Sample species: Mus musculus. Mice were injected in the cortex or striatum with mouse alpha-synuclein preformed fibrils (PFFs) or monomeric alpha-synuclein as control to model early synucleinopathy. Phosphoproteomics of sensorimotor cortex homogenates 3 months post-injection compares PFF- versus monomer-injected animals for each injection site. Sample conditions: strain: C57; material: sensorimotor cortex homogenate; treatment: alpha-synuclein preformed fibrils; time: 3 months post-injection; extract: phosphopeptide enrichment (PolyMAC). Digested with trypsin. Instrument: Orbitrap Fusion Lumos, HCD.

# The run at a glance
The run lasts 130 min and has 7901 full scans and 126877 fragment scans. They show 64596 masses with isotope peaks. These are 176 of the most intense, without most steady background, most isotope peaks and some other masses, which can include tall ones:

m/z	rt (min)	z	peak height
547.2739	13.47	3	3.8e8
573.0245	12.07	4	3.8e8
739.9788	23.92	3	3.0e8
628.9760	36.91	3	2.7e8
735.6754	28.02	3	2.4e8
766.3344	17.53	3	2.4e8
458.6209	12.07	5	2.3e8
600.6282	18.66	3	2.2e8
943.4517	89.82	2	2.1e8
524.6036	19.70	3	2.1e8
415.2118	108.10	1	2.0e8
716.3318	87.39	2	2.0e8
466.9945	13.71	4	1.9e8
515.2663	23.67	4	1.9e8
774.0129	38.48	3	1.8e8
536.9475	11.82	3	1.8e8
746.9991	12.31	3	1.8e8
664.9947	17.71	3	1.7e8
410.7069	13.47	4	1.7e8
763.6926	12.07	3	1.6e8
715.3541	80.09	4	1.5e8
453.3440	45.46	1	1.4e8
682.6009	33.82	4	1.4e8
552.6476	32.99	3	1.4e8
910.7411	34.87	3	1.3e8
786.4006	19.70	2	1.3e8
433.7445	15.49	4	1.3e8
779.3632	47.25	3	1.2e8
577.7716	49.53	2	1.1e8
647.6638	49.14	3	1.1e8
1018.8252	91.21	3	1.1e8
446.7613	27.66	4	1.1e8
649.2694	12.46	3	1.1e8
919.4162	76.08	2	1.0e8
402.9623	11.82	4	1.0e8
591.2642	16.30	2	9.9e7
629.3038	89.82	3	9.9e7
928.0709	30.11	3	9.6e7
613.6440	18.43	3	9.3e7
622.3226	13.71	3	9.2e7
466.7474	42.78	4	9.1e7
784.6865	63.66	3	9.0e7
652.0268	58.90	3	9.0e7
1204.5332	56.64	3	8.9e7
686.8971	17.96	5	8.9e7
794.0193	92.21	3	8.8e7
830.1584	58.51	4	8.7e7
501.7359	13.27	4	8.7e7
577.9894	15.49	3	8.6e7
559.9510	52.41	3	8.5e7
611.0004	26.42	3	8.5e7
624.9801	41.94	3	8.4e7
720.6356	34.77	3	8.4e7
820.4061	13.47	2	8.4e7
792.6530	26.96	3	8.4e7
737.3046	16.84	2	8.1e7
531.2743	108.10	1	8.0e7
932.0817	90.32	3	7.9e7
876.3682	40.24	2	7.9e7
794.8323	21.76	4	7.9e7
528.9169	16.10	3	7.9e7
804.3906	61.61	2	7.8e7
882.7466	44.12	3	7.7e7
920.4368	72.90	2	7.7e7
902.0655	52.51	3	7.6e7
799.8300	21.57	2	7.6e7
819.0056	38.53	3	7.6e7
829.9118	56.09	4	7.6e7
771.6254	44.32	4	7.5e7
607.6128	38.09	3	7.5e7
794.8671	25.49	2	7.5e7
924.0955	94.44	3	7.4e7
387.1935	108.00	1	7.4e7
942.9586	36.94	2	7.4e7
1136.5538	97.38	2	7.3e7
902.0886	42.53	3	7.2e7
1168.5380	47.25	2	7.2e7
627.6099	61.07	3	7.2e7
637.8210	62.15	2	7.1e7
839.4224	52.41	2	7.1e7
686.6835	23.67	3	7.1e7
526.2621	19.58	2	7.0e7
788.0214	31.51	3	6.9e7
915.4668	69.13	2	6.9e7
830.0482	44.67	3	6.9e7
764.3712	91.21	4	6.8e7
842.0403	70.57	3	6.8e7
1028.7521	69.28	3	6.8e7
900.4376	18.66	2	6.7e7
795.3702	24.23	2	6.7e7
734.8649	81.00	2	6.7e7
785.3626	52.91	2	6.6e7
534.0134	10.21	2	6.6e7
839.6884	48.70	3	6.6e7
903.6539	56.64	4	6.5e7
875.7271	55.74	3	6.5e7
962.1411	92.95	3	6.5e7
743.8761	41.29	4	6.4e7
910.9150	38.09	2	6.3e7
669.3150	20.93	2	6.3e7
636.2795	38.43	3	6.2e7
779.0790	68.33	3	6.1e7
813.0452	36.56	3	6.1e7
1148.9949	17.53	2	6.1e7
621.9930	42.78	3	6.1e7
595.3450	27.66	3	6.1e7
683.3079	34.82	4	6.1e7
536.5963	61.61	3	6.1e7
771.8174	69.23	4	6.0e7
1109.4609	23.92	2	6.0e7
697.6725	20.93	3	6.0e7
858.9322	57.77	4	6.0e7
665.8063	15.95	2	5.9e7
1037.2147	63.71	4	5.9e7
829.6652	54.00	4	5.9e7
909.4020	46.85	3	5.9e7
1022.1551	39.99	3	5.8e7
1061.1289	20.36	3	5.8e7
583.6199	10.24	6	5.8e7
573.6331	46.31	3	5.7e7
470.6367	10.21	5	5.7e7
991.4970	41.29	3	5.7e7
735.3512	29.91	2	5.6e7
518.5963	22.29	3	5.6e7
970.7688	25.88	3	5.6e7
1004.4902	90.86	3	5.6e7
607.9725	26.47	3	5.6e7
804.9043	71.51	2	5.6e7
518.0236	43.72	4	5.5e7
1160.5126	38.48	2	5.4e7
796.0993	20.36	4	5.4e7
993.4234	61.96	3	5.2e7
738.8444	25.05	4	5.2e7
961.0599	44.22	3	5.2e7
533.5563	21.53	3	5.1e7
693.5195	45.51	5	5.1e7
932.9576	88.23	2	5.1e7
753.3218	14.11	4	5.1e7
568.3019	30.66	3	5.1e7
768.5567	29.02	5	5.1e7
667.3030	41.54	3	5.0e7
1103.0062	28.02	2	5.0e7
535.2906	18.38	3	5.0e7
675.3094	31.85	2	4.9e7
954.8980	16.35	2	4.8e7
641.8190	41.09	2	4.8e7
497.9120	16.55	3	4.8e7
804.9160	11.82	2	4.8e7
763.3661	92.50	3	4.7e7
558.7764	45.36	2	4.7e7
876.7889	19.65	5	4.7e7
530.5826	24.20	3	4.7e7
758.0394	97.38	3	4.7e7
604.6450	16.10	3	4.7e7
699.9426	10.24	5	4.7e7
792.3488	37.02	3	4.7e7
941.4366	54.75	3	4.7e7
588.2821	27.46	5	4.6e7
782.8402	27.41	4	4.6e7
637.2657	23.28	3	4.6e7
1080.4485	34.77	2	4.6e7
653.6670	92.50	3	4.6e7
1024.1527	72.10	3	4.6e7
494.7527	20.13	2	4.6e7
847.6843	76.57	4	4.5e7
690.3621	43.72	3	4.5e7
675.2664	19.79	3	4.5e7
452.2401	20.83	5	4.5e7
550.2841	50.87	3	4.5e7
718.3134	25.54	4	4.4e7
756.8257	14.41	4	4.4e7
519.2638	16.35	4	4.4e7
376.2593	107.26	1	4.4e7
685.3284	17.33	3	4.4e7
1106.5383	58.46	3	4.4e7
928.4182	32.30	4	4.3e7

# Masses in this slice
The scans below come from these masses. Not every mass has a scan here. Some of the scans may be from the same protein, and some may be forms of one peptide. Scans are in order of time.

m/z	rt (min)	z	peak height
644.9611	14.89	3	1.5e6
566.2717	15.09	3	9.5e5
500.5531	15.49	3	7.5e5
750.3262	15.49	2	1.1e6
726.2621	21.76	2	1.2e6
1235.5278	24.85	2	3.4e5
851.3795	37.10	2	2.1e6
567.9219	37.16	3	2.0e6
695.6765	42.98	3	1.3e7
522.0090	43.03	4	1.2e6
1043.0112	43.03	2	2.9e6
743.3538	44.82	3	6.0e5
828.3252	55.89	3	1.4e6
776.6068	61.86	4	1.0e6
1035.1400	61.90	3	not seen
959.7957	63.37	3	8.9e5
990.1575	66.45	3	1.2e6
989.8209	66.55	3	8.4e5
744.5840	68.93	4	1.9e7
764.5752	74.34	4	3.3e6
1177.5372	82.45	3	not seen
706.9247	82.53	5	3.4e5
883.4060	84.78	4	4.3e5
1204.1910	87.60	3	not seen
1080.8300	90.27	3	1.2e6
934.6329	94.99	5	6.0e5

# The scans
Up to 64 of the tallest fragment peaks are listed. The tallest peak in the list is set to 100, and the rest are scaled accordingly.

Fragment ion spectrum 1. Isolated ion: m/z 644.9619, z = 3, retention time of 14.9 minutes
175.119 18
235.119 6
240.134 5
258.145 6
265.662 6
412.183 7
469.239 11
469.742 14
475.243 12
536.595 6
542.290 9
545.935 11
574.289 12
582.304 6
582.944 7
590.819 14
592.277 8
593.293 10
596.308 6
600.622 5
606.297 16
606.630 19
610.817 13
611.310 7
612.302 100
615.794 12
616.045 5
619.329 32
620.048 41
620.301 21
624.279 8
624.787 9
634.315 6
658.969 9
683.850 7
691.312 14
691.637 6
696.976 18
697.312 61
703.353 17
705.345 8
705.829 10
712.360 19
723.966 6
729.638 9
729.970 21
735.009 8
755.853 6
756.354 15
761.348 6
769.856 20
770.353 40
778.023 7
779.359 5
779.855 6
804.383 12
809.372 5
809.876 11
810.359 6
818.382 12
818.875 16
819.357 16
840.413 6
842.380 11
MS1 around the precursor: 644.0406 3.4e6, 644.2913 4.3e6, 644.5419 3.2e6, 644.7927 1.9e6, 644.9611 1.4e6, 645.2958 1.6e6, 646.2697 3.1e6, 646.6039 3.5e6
Ranking:
- GGLS[+79.9663]DGEGPPGGRGEAQRR, probability 0.90
Peak assignments: p-H3PO4³⁺ at 612.302 | y12²⁺ at 619.329 | y14²⁺ at 712.360 | y1 at 175.119 | y14-H2O²⁺ at 703.353 | y11²⁺ at 590.819 | y12-NH3²⁺ at 610.817 | y16-H3PO4²⁺ at 804.383 | y10²⁺ at 542.290 | b5-H3PO4 at 412.183 | y13²⁺ at 683.850 | y11-NH3²⁺ at 582.304 | y4²⁺ at 265.662

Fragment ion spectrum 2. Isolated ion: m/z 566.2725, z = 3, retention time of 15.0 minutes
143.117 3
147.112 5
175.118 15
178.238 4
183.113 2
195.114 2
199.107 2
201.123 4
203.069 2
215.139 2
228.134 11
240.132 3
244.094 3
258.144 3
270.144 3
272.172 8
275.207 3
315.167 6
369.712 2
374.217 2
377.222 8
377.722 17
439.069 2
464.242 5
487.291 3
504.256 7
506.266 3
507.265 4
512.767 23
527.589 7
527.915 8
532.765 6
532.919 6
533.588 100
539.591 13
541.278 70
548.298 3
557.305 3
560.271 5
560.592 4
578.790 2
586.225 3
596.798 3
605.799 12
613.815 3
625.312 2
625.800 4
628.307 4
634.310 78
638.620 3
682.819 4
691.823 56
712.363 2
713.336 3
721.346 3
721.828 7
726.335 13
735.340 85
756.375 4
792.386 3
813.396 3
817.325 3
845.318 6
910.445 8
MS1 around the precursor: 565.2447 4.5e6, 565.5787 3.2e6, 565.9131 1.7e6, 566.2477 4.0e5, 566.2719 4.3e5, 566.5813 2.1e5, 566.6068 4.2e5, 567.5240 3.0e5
Ranking:
- GGLSDGEGPPGGRGEAQR, probability 0.99
Peak assignments: y15²⁺ at 735.340 | y13²⁺ at 634.310 | y11²⁺ at 541.278 | y14²⁺ at 691.823 | y10²⁺ at 512.767 | y1 at 175.118 | y15-H2O²⁺ at 726.335 | y12²⁺ at 605.799 | b3 at 228.134 | y9-NH3 at 910.445 | y10-NH3²⁺ at 504.256 | y11-NH3²⁺ at 532.765 | b4 at 315.167 | y9²⁺ at 464.242 | y7-NH3 at 756.375 | y13-NH3²⁺ at 625.800 | int. LS at 201.123 | y14-H2O²⁺ at 682.819 | p-NH3³⁺ at 560.592 | y12-H2O²⁺ at 596.798 | int. GLS at 258.144 | y8-NH3 at 813.396 | int. GEG at 244.094 | int. LS-H2O at 183.113 | y3 at 374.217 | int. PP at 195.114

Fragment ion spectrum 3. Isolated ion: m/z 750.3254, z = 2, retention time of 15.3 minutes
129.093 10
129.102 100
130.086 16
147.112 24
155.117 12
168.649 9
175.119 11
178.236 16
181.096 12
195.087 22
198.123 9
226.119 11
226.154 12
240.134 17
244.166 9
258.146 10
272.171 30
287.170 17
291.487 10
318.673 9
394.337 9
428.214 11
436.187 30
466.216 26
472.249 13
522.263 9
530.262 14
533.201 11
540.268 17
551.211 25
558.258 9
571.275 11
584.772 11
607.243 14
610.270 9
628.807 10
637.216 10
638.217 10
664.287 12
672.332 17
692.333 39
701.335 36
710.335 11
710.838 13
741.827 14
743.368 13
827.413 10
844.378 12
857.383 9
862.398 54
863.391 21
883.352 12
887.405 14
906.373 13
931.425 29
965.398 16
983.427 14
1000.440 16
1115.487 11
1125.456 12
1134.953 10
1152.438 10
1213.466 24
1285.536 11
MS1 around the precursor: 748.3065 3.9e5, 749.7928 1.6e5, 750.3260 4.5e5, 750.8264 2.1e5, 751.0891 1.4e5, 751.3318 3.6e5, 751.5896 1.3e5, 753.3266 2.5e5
Ranking:
- KSAPSS[+79.9663]PTLDC[+57.0215]EK, probability 0.95
- KSAPS[+79.9663]SPTLDC[+57.0215]EK, probability 0.05
Positional isomers that this scan does not fully resolve.
Peak assignments (first sequence): y1-H2O at 129.102 | y7 at 862.398 | p-H3PO4²⁺ at 701.335 | y3 at 436.187 | b9-H2O at 931.425 | b9-H2O²⁺ at 466.216 | y4 at 551.211 | y1 at 147.112 | y10 at 1213.466 | b3 at 287.170 | y1-NH3 at 130.086 | y10²⁺ at 607.243 | y7-H2O at 844.378 | y5 at 664.287 | y10-H3PO4 at 1115.487 | y4-H2O at 533.201 | y2-H2O at 258.146 | y10-H3PO4²⁺ at 558.258 | b2-H2O at 198.123

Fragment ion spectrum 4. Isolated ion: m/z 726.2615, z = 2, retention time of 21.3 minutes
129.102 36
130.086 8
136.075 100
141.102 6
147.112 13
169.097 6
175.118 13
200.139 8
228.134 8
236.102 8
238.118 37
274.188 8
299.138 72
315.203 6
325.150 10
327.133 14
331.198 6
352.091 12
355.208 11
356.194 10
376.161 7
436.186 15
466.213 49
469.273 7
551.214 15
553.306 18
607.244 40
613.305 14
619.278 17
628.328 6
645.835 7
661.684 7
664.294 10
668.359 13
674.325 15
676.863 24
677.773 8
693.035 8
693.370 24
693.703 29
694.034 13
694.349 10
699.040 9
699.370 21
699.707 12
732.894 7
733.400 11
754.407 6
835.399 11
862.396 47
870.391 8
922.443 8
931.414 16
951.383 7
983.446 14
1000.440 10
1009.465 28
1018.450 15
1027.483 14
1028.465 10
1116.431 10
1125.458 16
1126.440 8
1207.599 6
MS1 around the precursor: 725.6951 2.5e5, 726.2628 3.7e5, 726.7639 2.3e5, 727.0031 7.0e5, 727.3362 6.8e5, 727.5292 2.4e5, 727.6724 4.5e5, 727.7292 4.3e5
Relative to scan 3, the neutral mass is about 48.13 Da lighter. The peaks in common include that scan's y1, y3, y4, y5, y7 and y10²⁺.
Ranking:
- S[+79.9663]APSS[+79.9663]PTLDC[+57.0215]EK, probability 0.99
Peak assignments: y8-H3PO4²⁺ at 466.213 | y7 at 862.396 | y10²⁺ at 607.244 | b3-H3PO4 at 238.118 | y1-H2O at 129.102 | y8-H3PO4 at 931.414 | y3 at 436.186 | y4 at 551.214 | y9-H3PO4 at 1018.450 | y1 at 147.112 | int. PSS[+79.9663] at 352.091 | b4-H3PO4 at 325.150 | y5 at 664.294 | y9 at 1116.431 | y1-NH3 at 130.086

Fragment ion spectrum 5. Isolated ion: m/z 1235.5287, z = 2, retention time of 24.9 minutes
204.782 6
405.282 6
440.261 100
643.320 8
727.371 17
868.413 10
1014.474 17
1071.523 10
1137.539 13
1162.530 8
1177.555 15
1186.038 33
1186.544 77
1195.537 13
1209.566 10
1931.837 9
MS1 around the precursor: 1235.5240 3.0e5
Ranking:
- GADYTEPDS[+79.9663]PREPPGGAHDPAPR via the M+1 peak, probability 0.55
- something unlisted, probability 0.45
Peak assignments: y4 at 440.261 | p-H3PO4²⁺ iso1 at 1186.544 | p-H3PO4²⁺ at 1186.038 | y14²⁺ at 727.371 | y11 at 1071.523 | b19-H3PO4 at 1931.837

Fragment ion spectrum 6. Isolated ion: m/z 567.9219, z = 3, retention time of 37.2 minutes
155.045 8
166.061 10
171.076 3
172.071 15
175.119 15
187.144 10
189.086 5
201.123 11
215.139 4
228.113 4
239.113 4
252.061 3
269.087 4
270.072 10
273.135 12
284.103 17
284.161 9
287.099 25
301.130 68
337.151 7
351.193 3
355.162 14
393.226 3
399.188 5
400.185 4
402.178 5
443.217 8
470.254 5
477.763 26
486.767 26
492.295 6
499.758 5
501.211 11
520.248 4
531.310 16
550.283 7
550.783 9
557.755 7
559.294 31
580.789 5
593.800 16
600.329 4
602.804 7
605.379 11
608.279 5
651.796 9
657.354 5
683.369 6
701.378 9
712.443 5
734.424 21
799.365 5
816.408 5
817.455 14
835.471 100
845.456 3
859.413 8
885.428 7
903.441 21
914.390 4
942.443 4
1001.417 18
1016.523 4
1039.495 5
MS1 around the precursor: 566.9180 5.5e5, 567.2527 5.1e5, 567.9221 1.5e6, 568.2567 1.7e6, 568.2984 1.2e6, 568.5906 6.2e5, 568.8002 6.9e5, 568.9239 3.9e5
Ranking:
- GNDLSTISDTS[+79.9663]PMKR, probability 0.95
Peak assignments: y10-H3PO4²⁺ at 559.294 | b3 at 287.099 | y8-H3PO4 at 903.441 | y8 at 1001.417 | y4 at 531.310 | b2 at 172.071 | y1 at 175.119 | y8²⁺ at 501.211 | b3-NH3 at 270.072 | y11²⁺ at 651.796 | y6-H3PO4 at 701.378 | b2-NH3 at 155.045 | y11-H3PO4²⁺ at 602.804 | y9²⁺ at 557.755 | y6 at 799.365 | y7-H3PO4 at 816.408 | y10²⁺ at 608.279 | y7 at 914.390 | b3-H2O at 269.087 | b4 at 400.185 | y5-H3PO4 at 600.329 | y9-H3PO4 at 1016.523 | y6-H3PO4²⁺ at 351.193
Probably co-isolated: YHTEIVFAR, 2+, precursor 568.30. Ions: b2 at 301.130 | y3 at 393.226 | b3 at 402.178 | y4 at 492.295 | y5 at 605.379 | y6 at 734.424 | y7 at 835.471

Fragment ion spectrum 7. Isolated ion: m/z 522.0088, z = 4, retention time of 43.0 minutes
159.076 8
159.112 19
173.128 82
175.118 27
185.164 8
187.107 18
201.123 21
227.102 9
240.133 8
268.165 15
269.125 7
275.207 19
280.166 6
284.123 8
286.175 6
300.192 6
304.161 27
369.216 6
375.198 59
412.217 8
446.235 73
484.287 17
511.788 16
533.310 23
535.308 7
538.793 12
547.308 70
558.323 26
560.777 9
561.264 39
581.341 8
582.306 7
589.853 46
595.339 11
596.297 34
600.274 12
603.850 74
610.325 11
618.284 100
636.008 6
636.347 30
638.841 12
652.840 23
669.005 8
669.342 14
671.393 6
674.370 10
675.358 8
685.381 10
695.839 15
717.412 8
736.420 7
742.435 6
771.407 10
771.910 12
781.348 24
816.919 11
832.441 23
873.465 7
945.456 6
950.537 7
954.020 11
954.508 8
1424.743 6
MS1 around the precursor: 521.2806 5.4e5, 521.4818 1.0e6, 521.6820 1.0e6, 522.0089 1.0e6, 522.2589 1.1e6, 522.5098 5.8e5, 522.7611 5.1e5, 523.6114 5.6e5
Ranking:
- KQNLLAS[+79.9663]REALYGDAAER, probability 0.99
Peak assignments: y6 at 618.284 | b11-H3PO4²⁺ at 603.850 | y4 at 446.235 | b10-H3PO4²⁺ at 547.308 | y3 at 375.198 | y5 at 561.264 | b10²⁺ at 596.297 | y2 at 304.161 | y1 at 175.118 | y7 at 781.348 | b11²⁺ at 652.840 | b4 at 484.287 | b9-H3PO4²⁺ at 511.788 | y13-H3PO4²⁺ at 695.839 | y6-H2O at 600.274 | b14-H3PO4²⁺ iso1 at 771.910 | b14-H3PO4²⁺ at 771.407 | b12-H3PO4²⁺ at 685.381 | b9²⁺ at 560.777 | b2-NH3 at 240.133 | b7-H3PO4²⁺ at 369.216

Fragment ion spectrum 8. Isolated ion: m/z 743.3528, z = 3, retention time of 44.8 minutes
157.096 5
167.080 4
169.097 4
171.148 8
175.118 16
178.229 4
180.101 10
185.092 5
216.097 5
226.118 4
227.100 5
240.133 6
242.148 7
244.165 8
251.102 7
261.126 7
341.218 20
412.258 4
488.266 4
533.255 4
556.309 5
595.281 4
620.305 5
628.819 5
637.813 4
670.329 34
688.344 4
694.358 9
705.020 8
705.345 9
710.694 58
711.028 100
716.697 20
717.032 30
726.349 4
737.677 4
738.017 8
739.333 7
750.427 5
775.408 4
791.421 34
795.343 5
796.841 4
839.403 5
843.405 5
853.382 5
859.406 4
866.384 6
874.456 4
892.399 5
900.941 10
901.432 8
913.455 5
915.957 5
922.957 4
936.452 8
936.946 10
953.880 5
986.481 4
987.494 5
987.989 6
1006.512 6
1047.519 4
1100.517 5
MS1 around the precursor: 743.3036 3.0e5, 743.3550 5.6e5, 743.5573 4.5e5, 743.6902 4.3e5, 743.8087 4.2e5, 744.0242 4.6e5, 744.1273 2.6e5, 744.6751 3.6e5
Ranking:
- LQAMREEQNRT[+79.9663]PLMFQR, probability 0.99
Peak assignments: p-H3PO4³⁺ iso1 at 711.028 | p-H3PO4³⁺ at 710.694 | b11-H3PO4²⁺ at 670.329 | y6 at 791.421 | y1 at 175.118 | y5 at 694.358 | p-NH3³⁺ iso1 at 738.017 | b2 at 242.148 | b9 at 1100.517 | b10-NH3²⁺ at 620.305 | b10²⁺ at 628.819 | p-NH3³⁺ at 737.677 | y7-H3PO4 at 874.456 | b13-H3PO4²⁺ at 775.408 | b8 at 986.481

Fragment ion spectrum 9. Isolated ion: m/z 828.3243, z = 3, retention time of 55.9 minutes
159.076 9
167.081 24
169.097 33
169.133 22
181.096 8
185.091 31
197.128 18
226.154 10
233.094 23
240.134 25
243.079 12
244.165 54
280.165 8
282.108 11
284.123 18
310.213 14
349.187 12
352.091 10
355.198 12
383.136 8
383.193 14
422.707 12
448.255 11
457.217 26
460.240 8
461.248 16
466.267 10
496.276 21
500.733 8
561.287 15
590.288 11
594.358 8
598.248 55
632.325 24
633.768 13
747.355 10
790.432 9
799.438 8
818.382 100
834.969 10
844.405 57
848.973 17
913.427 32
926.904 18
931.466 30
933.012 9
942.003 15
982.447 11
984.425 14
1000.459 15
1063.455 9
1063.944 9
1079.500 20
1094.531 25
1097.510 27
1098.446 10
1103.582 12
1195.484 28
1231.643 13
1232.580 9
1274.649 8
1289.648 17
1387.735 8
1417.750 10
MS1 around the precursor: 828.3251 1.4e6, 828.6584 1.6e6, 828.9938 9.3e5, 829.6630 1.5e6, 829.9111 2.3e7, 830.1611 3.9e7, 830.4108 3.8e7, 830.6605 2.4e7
Ranking:
- EMGTDGYS[+79.9663]DSEHYLPMEGQTR, probability 0.30
- EMGTDGYSDS[+79.9663]EHYLPMEGQTR, probability 0.25
- EMGTDGY[+79.9663]SDSEHYLPMEGQTR, probability 0.20
- EMGT[+79.9663]DGYSDSEHYLPMEGQTR, probability 0.15
Positional isomers that this scan does not fully resolve.
Peak assignments (first sequence): y7 at 818.382 | y8 at 931.466 | y9 at 1094.531 | a2 at 233.094 | y4 at 461.248 | b2-H2O at 243.079 | y5 at 590.288

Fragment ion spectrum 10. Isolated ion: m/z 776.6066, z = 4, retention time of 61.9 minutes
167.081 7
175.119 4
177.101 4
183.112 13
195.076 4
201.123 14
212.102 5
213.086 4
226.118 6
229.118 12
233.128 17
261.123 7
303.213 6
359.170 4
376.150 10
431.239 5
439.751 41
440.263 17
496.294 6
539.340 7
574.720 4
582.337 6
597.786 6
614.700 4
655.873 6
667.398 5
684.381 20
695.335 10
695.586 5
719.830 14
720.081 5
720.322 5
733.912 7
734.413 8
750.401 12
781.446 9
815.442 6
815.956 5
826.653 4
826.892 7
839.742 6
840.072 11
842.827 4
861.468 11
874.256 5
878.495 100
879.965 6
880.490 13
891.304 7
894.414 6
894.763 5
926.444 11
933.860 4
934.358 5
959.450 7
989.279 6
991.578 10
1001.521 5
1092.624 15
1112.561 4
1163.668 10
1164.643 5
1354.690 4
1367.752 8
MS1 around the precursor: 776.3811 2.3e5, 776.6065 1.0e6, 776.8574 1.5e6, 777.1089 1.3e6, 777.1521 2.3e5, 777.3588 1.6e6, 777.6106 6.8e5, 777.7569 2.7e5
Ranking:
- LDPYDS[+79.9663]SEDDKEYVGFATLPNQVHRK, probability 0.40
- LDPYDSS[+79.9663]EDDKEYVGFATLPNQVHRK, probability 0.40
- LDPY[+79.9663]DSSEDDKEYVGFATLPNQVHRK, probability 0.20
Positional isomers that this scan does not fully resolve.
Peak assignments (first sequence): y7 at 878.495 | y7²⁺ at 439.751 | y12²⁺ at 684.381 | int. PY-CO at 233.128 | y9 at 1092.624 | a2 at 201.123 | b2 at 229.118 | y7-NH3 at 861.468 | int. DPY at 376.150 | y10 at 1163.668 | y8 at 991.578 | y6 at 781.446 | y13²⁺ iso1 at 734.413 | y12 at 1367.752 | int. PY at 261.123 | y13²⁺ at 733.912 | y4 at 539.340 | y11²⁺ at 655.873 | y2 at 303.213 | y14²⁺ at 815.442 | y15²⁺ at 879.965 | y10²⁺ at 582.337 | y8²⁺ at 496.294 | y7-NH3²⁺ at 431.239 | y5 at 667.398 | int. PN at 212.102 | y17²⁺ at 1001.521 | int. DP at 213.086

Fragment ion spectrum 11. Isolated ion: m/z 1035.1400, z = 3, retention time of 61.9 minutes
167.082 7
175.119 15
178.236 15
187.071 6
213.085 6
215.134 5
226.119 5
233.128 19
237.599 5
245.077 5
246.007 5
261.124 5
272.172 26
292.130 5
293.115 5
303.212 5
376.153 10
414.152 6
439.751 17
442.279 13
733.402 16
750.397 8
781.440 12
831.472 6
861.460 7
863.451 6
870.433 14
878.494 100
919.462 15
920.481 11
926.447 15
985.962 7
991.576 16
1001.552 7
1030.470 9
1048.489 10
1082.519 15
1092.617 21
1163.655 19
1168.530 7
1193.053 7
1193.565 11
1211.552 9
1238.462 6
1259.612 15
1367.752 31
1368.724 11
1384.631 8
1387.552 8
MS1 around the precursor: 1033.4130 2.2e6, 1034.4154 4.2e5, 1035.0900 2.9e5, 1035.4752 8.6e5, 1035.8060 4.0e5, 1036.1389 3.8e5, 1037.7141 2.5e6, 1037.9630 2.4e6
Ranking:
- LDPYDS[+79.9663]SEDDKEYVGFATLPNQVHRK, probability 0.25
- LDPY[+79.9663]DSSEDDKEYVGFATLPNQVHRK, probability 0.25
- LDPYDSS[+79.9663]EDDKEYVGFATLPNQVHRK, probability 0.25
- LDPYDSSEDDKEY[+79.9663]VGFATLPNQVHRK, probability 0.15
Positional isomers that this scan does not fully resolve.
Peak assignments (first sequence): y7 at 878.494 | y12 at 1367.752 | y9 at 1092.617 | y10 at 1163.655 | y7²⁺ at 439.751 | y8 at 991.576 | y6 at 781.440 | y7-NH3 at 861.460 | y2 at 303.212

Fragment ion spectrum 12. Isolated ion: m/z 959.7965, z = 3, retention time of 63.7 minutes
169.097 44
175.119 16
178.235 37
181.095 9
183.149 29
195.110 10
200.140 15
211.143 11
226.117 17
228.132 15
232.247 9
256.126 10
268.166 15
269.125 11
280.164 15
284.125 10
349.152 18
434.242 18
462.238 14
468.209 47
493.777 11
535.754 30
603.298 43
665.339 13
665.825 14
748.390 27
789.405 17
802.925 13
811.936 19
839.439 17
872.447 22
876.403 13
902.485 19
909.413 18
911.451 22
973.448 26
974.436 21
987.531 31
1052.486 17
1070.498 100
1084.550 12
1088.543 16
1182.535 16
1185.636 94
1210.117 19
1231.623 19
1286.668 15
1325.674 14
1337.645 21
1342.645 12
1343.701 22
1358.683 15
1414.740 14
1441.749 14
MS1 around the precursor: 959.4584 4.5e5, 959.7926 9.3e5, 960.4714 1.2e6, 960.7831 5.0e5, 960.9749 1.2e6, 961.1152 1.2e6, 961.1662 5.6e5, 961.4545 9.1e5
Ranking:
- NKLT[+79.9663]RESGTDFPIPAVPPGTDPETEK via the M+1 peak, probability 0.40
- NKLTRES[+79.9663]GTDFPIPAVPPGTDPETEK via the M+1 peak, probability 0.40
- NKLTRESGT[+79.9663]DFPIPAVPPGTDPETEK via the M+1 peak, probability 0.10
Positional isomers that this scan does not fully resolve.
Peak assignments (first sequence): y10 at 1070.498 | int. PPGTD at 468.209 | y5 at 603.298 | y10²⁺ at 535.754 | y9 at 973.448 | y13 at 1337.645 | b7 at 909.413 | y10-H2O at 1052.486 | b2-NH3 at 226.117 | b21-H3PO4²⁺ at 1088.543 | int. PAV at 268.166 | b13-H3PO4 at 1441.749 | y8 at 876.403 | b10-H3PO4 at 1084.550 | b4²⁺ at 269.125

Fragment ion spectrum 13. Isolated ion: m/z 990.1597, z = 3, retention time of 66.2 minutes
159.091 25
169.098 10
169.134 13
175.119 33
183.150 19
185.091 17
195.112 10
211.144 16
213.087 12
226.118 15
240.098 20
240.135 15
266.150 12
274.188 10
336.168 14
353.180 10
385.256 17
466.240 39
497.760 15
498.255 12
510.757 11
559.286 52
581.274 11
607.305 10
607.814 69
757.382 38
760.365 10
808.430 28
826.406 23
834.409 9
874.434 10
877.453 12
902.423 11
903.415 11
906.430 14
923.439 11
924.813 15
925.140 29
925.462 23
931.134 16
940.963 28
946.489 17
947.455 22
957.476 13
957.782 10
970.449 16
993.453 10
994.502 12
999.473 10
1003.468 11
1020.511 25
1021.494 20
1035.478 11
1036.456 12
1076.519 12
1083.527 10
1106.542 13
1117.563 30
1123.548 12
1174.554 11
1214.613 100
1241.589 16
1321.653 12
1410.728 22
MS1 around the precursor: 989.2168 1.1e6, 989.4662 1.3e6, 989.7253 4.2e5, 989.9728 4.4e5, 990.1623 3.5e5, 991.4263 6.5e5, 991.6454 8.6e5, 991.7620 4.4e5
Ranking:
- LPPASTPTSPSSPGLS[+79.9663]PVPPPDKVDGFSR via the M+1 peak, probability 0.70
- LPPASTPTSPSS[+79.9663]PGLSPVPPPDKVDGFSR via the M+1 peak, probability 0.05
- something unlisted, probability 0.25
Positional isomers that this scan does not fully resolve.
Peak assignments (first sequence): y11 at 1214.613 | y11²⁺ at 607.814 | y10²⁺ at 559.286 | y4 at 466.240 | y1 at 175.119 | y10 at 1117.563 | y7 at 808.430 | y9 at 1020.511 | y13 at 1410.728 | a2 at 183.150 | int. SP at 185.091 | b2 at 211.144 | y8-NH3 at 906.430 | int. PD at 213.087 | b12 at 1123.548 | int. PPA at 266.150 | y5 at 581.274 | y9²⁺ at 510.757 | int. PA at 169.098 | int. PP at 195.112 | y16²⁺ at 874.434 | int. PPAS at 353.180

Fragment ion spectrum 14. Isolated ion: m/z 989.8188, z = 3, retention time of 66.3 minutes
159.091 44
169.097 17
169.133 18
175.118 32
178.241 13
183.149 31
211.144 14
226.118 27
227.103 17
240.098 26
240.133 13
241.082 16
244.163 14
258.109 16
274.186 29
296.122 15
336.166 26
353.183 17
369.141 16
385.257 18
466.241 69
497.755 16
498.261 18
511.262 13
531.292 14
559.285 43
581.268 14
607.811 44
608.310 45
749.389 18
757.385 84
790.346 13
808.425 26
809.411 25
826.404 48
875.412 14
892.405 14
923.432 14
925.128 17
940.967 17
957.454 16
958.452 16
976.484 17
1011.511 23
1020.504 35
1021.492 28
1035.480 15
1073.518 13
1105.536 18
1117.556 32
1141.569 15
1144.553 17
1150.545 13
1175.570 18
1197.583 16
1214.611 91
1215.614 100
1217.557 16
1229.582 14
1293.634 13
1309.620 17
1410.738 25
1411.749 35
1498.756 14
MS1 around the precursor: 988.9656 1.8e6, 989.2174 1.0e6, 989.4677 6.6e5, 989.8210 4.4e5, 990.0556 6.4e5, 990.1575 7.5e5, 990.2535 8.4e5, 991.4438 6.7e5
Ranking:
- LPPASTPTS[+79.9663]PSSPGLSPVPPPDKVDGFSR, probability 0.20
- LPPASTPTSPSS[+79.9663]PGLSPVPPPDKVDGFSR, probability 0.20
- LPPAST[+79.9663]PTSPSSPGLSPVPPPDKVDGFSR, probability 0.15
- LPPASTPTSPSSPGLS[+79.9663]PVPPPDKVDGFSR, probability 0.10
- something unlisted, probability 0.35
Positional isomers that this scan does not fully resolve.
Peak assignments (first sequence): y11 iso1 at 1215.614 | y11 at 1214.611 | y4 at 466.241 | y11²⁺ iso1 at 608.310 | y11²⁺ at 607.811 | y10²⁺ at 559.285 | y9 at 1020.504 | y13 iso1 at 1411.749 | y1 at 175.118 | y10 at 1117.556 | a2 at 183.149 | y7 at 808.425 | y13 at 1410.738 | y14²⁺ at 749.389 | b12-H3PO4 at 1105.536 | b23²⁺ at 1144.553 | int. PPAS at 353.183 | y11-NH3 at 1197.583 | b2 at 211.144 | y5 at 581.268

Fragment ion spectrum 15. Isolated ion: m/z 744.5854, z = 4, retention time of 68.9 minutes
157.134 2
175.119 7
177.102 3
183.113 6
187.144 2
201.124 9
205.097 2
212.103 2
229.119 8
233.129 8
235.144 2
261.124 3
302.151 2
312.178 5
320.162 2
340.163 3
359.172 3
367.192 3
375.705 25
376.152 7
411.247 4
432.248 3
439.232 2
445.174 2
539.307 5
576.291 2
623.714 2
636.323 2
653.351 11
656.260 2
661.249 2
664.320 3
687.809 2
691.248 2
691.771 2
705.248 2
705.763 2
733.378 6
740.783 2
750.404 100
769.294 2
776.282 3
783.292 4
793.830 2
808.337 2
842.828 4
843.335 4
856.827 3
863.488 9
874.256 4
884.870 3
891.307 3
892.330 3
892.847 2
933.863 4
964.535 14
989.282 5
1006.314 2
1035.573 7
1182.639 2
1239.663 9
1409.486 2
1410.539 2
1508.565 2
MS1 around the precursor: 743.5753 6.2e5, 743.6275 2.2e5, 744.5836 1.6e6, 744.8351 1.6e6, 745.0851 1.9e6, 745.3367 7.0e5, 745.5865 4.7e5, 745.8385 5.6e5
Ranking:
- LDPYDS[+79.9663]SEDDKEYVGFATLPNQVHR, probability 0.35
- LDPYDSS[+79.9663]EDDKEYVGFATLPNQVHR, probability 0.35
- LDPY[+79.9663]DSSEDDKEYVGFATLPNQVHR, probability 0.15
- LDPYDSSEDDKEY[+79.9663]VGFATLPNQVHR, probability 0.10
Positional isomers that this scan does not fully resolve.
Peak assignments (first sequence): y6 at 750.404 | y6²⁺ at 375.705 | y8 at 964.535 | y5 at 653.351 | y7 at 863.488 | a2 at 201.124 | y11 at 1239.663 | b2 at 229.119 | int. PY-CO at 233.129 | y9 at 1035.573 | y1 at 175.119 | int. DPY at 376.152 | y6-NH3 at 733.378 | y2 at 312.178 | y4 at 539.307 | y3 at 411.247 | y6-NH3²⁺ at 367.192 | int. PY at 261.124 | y7²⁺ at 432.248 | int. PNQ at 340.163 | int. GF-CO at 177.102 | y10 at 1182.639 | int. PN at 212.103 | int. GF at 205.097 | y5-NH3 at 636.323 | int. PNQV at 439.232 | int. YVG at 320.162 | int. PNQVH at 576.291

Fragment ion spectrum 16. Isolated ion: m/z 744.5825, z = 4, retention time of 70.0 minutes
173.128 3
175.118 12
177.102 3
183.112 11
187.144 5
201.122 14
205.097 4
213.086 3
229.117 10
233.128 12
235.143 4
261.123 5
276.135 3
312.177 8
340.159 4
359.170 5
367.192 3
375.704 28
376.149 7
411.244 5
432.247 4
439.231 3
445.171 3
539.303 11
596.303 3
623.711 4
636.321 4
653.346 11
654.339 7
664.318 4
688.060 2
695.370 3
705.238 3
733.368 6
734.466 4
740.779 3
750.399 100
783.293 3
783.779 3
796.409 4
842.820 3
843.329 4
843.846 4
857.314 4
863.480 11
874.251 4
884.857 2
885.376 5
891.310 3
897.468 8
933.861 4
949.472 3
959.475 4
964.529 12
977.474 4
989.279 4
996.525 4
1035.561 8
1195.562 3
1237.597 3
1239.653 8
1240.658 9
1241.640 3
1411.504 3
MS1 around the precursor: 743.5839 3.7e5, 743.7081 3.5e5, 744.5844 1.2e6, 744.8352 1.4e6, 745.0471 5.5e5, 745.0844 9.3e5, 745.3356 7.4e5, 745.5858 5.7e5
Ranking:
- LDPYDSSEDDKEY[+79.9663]VGFATLPNQVHR, probability 0.30
- LDPYDS[+79.9663]SEDDKEYVGFATLPNQVHR, probability 0.30
- LDPYDSS[+79.9663]EDDKEYVGFATLPNQVHR, probability 0.25
- LDPY[+79.9663]DSSEDDKEYVGFATLPNQVHR, probability 0.10
Positional isomers that this scan does not fully resolve.
Peak assignments (first sequence): y6 at 750.399 | y6²⁺ at 375.704 | a2 at 201.122 | y8 at 964.529 | y1 at 175.118 | int. PY-CO at 233.128 | y7 at 863.480 | y5 at 653.346 | y4 at 539.303 | b2 at 229.117 | y11 iso1 at 1240.658 | y2 at 312.177 | y9 at 1035.561 | y11 at 1239.653 | int. DPY at 376.149 | y6-NH3 at 733.368 | int. PY at 261.123 | y3 at 411.244 | int. PNQ at 340.159 | int. GF at 205.097 | y7²⁺ at 432.247 | y5-NH3 at 636.321 | int. GF-CO at 177.102 | int. DP at 213.086 | int. GFA at 276.135 | y6-NH3²⁺ at 367.192 | int. PNQV at 439.231

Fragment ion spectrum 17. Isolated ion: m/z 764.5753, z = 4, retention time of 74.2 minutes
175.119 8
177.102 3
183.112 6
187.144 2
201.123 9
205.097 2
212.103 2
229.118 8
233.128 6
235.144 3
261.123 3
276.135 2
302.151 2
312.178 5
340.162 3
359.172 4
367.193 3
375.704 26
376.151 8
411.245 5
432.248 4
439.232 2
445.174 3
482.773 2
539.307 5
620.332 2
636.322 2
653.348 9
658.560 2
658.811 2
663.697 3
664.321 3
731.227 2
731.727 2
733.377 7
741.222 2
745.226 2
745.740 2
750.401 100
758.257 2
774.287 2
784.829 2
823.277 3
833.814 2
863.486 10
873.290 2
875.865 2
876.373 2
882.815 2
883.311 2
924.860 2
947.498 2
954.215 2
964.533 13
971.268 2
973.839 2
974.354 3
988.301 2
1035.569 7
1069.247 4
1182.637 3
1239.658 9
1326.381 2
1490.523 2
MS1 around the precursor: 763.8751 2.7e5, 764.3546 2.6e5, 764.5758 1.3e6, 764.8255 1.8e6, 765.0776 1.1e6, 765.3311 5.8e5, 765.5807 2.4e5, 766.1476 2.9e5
Ranking:
- LDPYDS[+79.9663]S[+79.9663]EDDKEYVGFATLPNQVHR, probability 0.35
- LDPY[+79.9663]DSS[+79.9663]EDDKEYVGFATLPNQVHR, probability 0.20
- LDPY[+79.9663]DS[+79.9663]SEDDKEYVGFATLPNQVHR, probability 0.20
- LDPYDS[+79.9663]SEDDKEY[+79.9663]VGFATLPNQVHR, probability 0.10
- something unlisted, probability 0.15
Positional isomers that this scan does not fully resolve.
Peak assignments (first sequence): y6 at 750.401 | y6²⁺ at 375.704 | y8 at 964.533 | y7 at 863.486 | y5 at 653.348 | y11 at 1239.658 | a2 at 201.123 | int. DPY at 376.151 | y1 at 175.119 | b2 at 229.118 | y9 at 1035.569 | y6-NH3 at 733.377 | int. PY-CO at 233.128 | y4 at 539.307 | y2 at 312.178 | y3 at 411.245 | y7²⁺ at 432.248 | int. PY at 261.123 | y10 at 1182.637 | int. GF-CO at 177.102 | int. PNQ at 340.162 | y6-NH3²⁺ at 367.193 | int. PN at 212.103 | int. GF at 205.097 | y5-NH3 at 636.322 | y11²⁺ at 620.332 | int. PNQV at 439.232 | int. GFA at 276.135 | y8²⁺ at 482.773 | y8-NH3 at 947.498

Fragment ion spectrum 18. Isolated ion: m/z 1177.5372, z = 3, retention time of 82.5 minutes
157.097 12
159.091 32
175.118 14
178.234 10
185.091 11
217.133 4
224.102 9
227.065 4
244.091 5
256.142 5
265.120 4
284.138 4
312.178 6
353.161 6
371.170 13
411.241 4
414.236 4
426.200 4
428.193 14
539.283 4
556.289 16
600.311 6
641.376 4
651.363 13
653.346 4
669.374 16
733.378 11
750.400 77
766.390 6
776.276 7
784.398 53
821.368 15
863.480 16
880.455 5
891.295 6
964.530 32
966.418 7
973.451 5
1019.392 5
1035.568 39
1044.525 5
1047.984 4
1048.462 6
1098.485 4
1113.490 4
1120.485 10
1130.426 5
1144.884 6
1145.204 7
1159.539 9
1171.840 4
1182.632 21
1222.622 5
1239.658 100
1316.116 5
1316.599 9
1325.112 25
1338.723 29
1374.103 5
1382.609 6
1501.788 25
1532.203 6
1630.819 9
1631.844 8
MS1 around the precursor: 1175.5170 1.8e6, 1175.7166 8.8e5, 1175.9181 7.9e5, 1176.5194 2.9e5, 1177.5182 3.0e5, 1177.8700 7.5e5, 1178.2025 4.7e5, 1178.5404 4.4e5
Ranking:
- SPWGKLDPYDS[+79.9663]SEDDKEYVGFATLPNQVHR, probability 0.50
- SPWGKLDPYDSS[+79.9663]EDDKEYVGFATLPNQVHR, probability 0.50
Positional isomers that this scan does not fully resolve.
Peak assignments (first sequence): y11 at 1239.658 | y6 at 750.400 | b7 at 784.398 | y9 at 1035.568 | immonium W at 159.091 | y8 at 964.530 | y12 at 1338.723 | y23-H3PO4²⁺ at 1325.112 | y13 at 1501.788 | y10 at 1182.632 | y7 at 863.480 | b5 at 556.289 | b6 at 669.374 | y1 at 175.118 | b4 at 428.193 | b3 at 371.170 | b6-H2O at 651.363 | a2 at 157.097 | y6-NH3 at 733.378 | b2 at 185.091 | b10 at 1159.539 | y14 at 1630.819 | b17-H3PO4²⁺ at 966.418 | b7-H2O at 766.390 | b3-H2O at 353.161 | p-H3PO4³⁺ at 1144.884 | y2 at 312.178 | y11-NH3 at 1222.622 | int. PW-CO at 256.142 | y23²⁺ at 1374.103 | y3 at 411.241 | int. GKLD at 414.236 | a6 at 641.376 | int. PW at 284.138 | y5 at 653.346

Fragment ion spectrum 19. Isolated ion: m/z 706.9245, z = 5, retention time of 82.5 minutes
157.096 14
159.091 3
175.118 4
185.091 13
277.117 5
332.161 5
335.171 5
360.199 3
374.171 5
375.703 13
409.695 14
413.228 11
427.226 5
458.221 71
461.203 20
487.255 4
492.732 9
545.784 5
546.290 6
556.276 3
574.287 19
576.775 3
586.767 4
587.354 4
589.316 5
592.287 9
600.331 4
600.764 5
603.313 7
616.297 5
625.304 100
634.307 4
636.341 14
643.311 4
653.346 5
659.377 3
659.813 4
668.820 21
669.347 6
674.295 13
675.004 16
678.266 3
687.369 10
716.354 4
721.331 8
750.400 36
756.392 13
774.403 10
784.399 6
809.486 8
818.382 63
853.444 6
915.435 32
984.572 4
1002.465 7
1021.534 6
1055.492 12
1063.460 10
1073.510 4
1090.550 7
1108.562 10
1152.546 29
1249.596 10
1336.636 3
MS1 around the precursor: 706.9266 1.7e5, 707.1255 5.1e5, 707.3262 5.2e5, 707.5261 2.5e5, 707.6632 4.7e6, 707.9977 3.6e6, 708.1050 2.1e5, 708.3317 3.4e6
Ranking:
- SPWGKLDPYDSSEDDKEY[+79.9663]VGFATLPNQVHR, probability 0.20
- SPWGKLDPYDSSEDDKEYVGFAT[+79.9663]LPNQVHR, probability 0.15
- SPWGKLDPY[+79.9663]DSSEDDKEYVGFATLPNQVHR, probability 0.10
- SPWGKLDPYDS[+79.9663]SEDDKEYVGFATLPNQVHR, probability 0.10
- something unlisted, probability 0.45
Positional isomers that this scan does not fully resolve.
Peak assignments (first sequence): y6 at 750.400 | a2 at 157.096 | b2 at 185.091 | y6²⁺ at 375.703 | b7 at 784.399 | y5 at 653.346 | y1 at 175.118 | immonium W at 159.091

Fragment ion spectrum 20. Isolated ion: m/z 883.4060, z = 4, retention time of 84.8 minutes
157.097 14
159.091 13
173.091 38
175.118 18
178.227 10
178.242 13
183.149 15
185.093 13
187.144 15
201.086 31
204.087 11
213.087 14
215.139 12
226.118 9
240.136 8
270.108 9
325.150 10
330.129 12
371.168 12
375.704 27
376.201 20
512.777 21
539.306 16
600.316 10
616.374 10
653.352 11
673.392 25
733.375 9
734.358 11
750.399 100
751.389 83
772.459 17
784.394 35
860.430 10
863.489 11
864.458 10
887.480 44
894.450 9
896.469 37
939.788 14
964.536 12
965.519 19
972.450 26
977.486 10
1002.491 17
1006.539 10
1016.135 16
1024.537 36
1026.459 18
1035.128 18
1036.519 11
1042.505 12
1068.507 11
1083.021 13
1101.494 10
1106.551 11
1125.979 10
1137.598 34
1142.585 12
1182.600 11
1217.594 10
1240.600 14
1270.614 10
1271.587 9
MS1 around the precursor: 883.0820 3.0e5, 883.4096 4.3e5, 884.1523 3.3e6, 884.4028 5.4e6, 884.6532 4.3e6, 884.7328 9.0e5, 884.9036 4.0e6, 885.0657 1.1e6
Ranking:
- SPWGKLDPYDS[+79.9663]SEDDKEYVGFATLPNQVHR, probability 0.30
- SPWGKLDPYDSS[+79.9663]EDDKEYVGFATLPNQVHR, probability 0.25
- SPWGKLDPY[+79.9663]DSSEDDKEYVGFATLPNQVHR, probability 0.20
- SPWGKLDPYDSSEDDKEY[+79.9663]VGFATLPNQVHR, probability 0.15
Positional isomers that this scan does not fully resolve.
Peak assignments (first sequence): y6 at 750.399 | y13²⁺ at 751.389 | b7 at 784.394 | y6²⁺ at 375.704 | y26³⁺ at 1035.128 | y1 at 175.118 | y4 at 539.306 | a2 at 157.097 | b2 at 185.093 | immonium W at 159.091 | b3 at 371.168 | y8 at 964.536 | y7 at 863.489 | y5 at 653.352 | b20-H3PO4²⁺ at 1125.979 | y6-NH3 at 733.375

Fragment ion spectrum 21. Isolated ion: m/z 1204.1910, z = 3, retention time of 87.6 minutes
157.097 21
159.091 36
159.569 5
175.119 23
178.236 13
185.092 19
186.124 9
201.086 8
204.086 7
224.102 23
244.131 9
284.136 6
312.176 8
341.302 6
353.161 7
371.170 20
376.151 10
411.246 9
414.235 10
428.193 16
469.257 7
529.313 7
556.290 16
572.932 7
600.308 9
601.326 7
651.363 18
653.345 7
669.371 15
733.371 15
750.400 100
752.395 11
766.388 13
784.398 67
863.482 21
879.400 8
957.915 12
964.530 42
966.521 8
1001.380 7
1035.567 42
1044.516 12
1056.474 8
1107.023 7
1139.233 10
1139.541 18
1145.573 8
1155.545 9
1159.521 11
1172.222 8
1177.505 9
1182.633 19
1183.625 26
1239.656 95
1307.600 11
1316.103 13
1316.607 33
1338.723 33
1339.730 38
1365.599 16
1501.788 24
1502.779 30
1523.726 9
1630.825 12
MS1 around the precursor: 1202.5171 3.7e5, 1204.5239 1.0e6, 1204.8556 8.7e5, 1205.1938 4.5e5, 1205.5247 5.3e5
Ranking:
- SPWGKLDPYDS[+79.9663]S[+79.9663]EDDKEYVGFATLPNQVHR, probability 0.95
Peak assignments: y6 at 750.400 | y11 at 1239.656 | b7 at 784.398 | y9 at 1035.567 | y8 at 964.530 | y12 iso1 at 1339.730 | immonium W at 159.091 | y12 at 1338.723 | y13 iso1 at 1502.779 | y13 at 1501.788 | y1 at 175.119 | y7 at 863.482 | a2 at 157.097 | b3 at 371.170 | y10 at 1182.633 | b2 at 185.092 | b6-H2O at 651.363 | b4 at 428.193 | b5 at 556.290 | b6 at 669.371 | y6-NH3 at 733.371 | b7-H2O at 766.388 | b9 at 1044.516 | y14 at 1630.825 | int. GKLD at 414.235 | int. DPY at 376.151 | y3 at 411.246 | int. GK at 186.124 | y2 at 312.176 | int. PWGK at 469.257 | b3-H2O at 353.161 | y5 at 653.345 | int. PW at 284.136

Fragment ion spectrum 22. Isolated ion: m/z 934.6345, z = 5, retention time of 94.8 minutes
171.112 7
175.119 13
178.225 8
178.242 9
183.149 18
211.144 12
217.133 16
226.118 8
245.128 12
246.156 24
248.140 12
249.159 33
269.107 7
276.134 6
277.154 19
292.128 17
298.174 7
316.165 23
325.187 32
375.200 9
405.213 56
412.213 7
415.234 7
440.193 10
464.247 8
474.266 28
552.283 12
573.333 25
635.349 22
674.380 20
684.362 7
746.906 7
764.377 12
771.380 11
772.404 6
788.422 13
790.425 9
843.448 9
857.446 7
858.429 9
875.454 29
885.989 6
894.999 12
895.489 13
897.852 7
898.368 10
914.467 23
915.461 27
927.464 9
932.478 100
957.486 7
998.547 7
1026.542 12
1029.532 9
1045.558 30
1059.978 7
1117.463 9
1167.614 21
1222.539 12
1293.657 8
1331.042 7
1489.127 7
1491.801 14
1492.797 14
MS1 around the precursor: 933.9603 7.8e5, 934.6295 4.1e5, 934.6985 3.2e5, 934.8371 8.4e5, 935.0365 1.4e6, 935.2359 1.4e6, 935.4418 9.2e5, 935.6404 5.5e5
Ranking:
- IYQFPDC[+57.0215]DSDEDEDFKLQDQALKES[+79.9663]IPFAVIGSNTVVEAR, probability 0.60
- IYQFPDC[+57.0215]DS[+79.9663]DEDEDFKLQDQALKESIPFAVIGSNTVVEAR, probability 0.30
Positional isomers that this scan does not fully resolve.
Peak assignments (first sequence): y9 at 932.478 | b3 at 405.213 | a2 at 249.159 | y10 at 1045.558 | y8 at 875.454 | y4 at 474.266 | y9-NH3 at 915.461 | y5 at 573.333 | y2 at 246.156 | y9-H2O at 914.467 | int. PFA at 316.165 | y6 at 674.380 | b2 at 277.154 | int. IP-CO at 183.149 | int. YQ at 292.128 | int. FP-CO at 217.133 | y7 at 788.422 | y1 at 175.119 | int. IP at 211.144 | int. FP at 245.128 | b4 at 552.283 | int. QF-CO at 248.140 | y3 at 375.200 | y8-NH3 at 858.429 | int. AV at 171.112 | int. PFAV at 415.234 | y8-H2O at 857.446 | int. QF at 276.134

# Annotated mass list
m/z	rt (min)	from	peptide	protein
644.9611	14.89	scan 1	GGLS[+79.9663]DGEGPPGGRGEAQRR	Sv2a
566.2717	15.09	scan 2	GGLSDGEGPPGGRGEAQR	Sv2a
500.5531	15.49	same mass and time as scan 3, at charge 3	KSAPSS[+79.9663]PTLDC[+57.0215]EK (site uncertain)	Ndel1
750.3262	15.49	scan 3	KSAPSS[+79.9663]PTLDC[+57.0215]EK (site uncertain)	Ndel1
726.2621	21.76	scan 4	S[+79.9663]APSS[+79.9663]PTLDC[+57.0215]EK	Ndel1
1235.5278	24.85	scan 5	GADYTEPDS[+79.9663]PREPPGGAHDPAPR via the M+1 peak (uncertain)	Cacna1a, if the peptide is right
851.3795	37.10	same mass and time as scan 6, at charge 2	GNDLSTISDTS[+79.9663]PMKR	Cacna1a
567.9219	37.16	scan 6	GNDLSTISDTS[+79.9663]PMKR	Cacna1a
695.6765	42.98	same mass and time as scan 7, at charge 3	KQNLLAS[+79.9663]REALYGDAAER	Cacna1a
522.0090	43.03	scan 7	KQNLLAS[+79.9663]REALYGDAAER	Cacna1a
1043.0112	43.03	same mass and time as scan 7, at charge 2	KQNLLAS[+79.9663]REALYGDAAER	Cacna1a
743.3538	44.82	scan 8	LQAMREEQNRT[+79.9663]PLMFQR	Cacna1a
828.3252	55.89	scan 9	EMGTDGYS[+79.9663]DSEHYLPMEGQTR (site uncertain)	Cacna1a
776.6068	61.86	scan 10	LDPYDS[+79.9663]SEDDKEYVGFATLPNQVHRK (site uncertain)	Septin4
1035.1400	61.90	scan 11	LDPYDS[+79.9663]SEDDKEYVGFATLPNQVHRK (site uncertain)	Septin4
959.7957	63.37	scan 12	NKLT[+79.9663]RESGTDFPIPAVPPGTDPETEK via the M+1 peak (site uncertain)	Septin4
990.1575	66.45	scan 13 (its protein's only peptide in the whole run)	LPPASTPTSPSSPGLS[+79.9663]PVPPPDKVDGFSR via the M+1 peak (uncertain)	Ppp2r5b, if the peptide is right (rests on one peptide)
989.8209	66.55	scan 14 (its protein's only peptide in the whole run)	LPPASTPTS[+79.9663]PSSPGLSPVPPPDKVDGFSR (only a guess)	Ppp2r5b, if the peptide is right (rests on one peptide)
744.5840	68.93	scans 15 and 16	LDPYDS[+79.9663]SEDDKEYVGFATLPNQVHR (site uncertain)	Septin4
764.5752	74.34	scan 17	LDPYDS[+79.9663]S[+79.9663]EDDKEYVGFATLPNQVHR (site uncertain)	Septin4
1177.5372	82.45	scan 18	SPWGKLDPYDS[+79.9663]SEDDKEYVGFATLPNQVHR (site uncertain)	Septin4
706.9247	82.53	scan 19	SPWGKLDPYDSSEDDKEY[+79.9663]VGFATLPNQVHR (only a guess)	Septin4, if the peptide is right
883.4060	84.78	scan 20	SPWGKLDPYDS[+79.9663]SEDDKEYVGFATLPNQVHR (site uncertain)	Septin4
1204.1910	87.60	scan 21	SPWGKLDPYDS[+79.9663]S[+79.9663]EDDKEYVGFATLPNQVHR	Septin4
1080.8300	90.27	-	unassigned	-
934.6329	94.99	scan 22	IYQFPDC[+57.0215]DSDEDEDFKLQDQALKES[+79.9663]IPFAVIGSNTVVEAR (site uncertain)	Septin4

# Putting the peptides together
- Scans 1 and 2: 2 peptides of Synaptic vesicle glycoprotein 2A (Sv2a, Q9JIS5). These scans cover residues 124-142 of its 742 residues.
- Scans 3 and 4: 2 peptides of Nuclear distribution protein nudE-like 1 (Ndel1, Q9ERR1). These scans cover residues 193-205 of its 345 residues.
- Scans 6, 7, 8 and 9: 4 peptides of Voltage-dependent P/Q-type calcium channel subunit alpha-1A (Cacna1a, P97445). These scans cover residues 786-803, 1925-1941, 2021-2041 and 2061-2075 of its 2368 residues. Scan 5 may belong here too.
- Scans 10, 11, 12, 15, 16, 17, 18, 20, 21 and 22: 5 peptides of Septin-4 (Septin4, P28661). These scans cover residues 107-137, 317-356 and 426-451 of its 478 residues. Scan 19 may belong here too.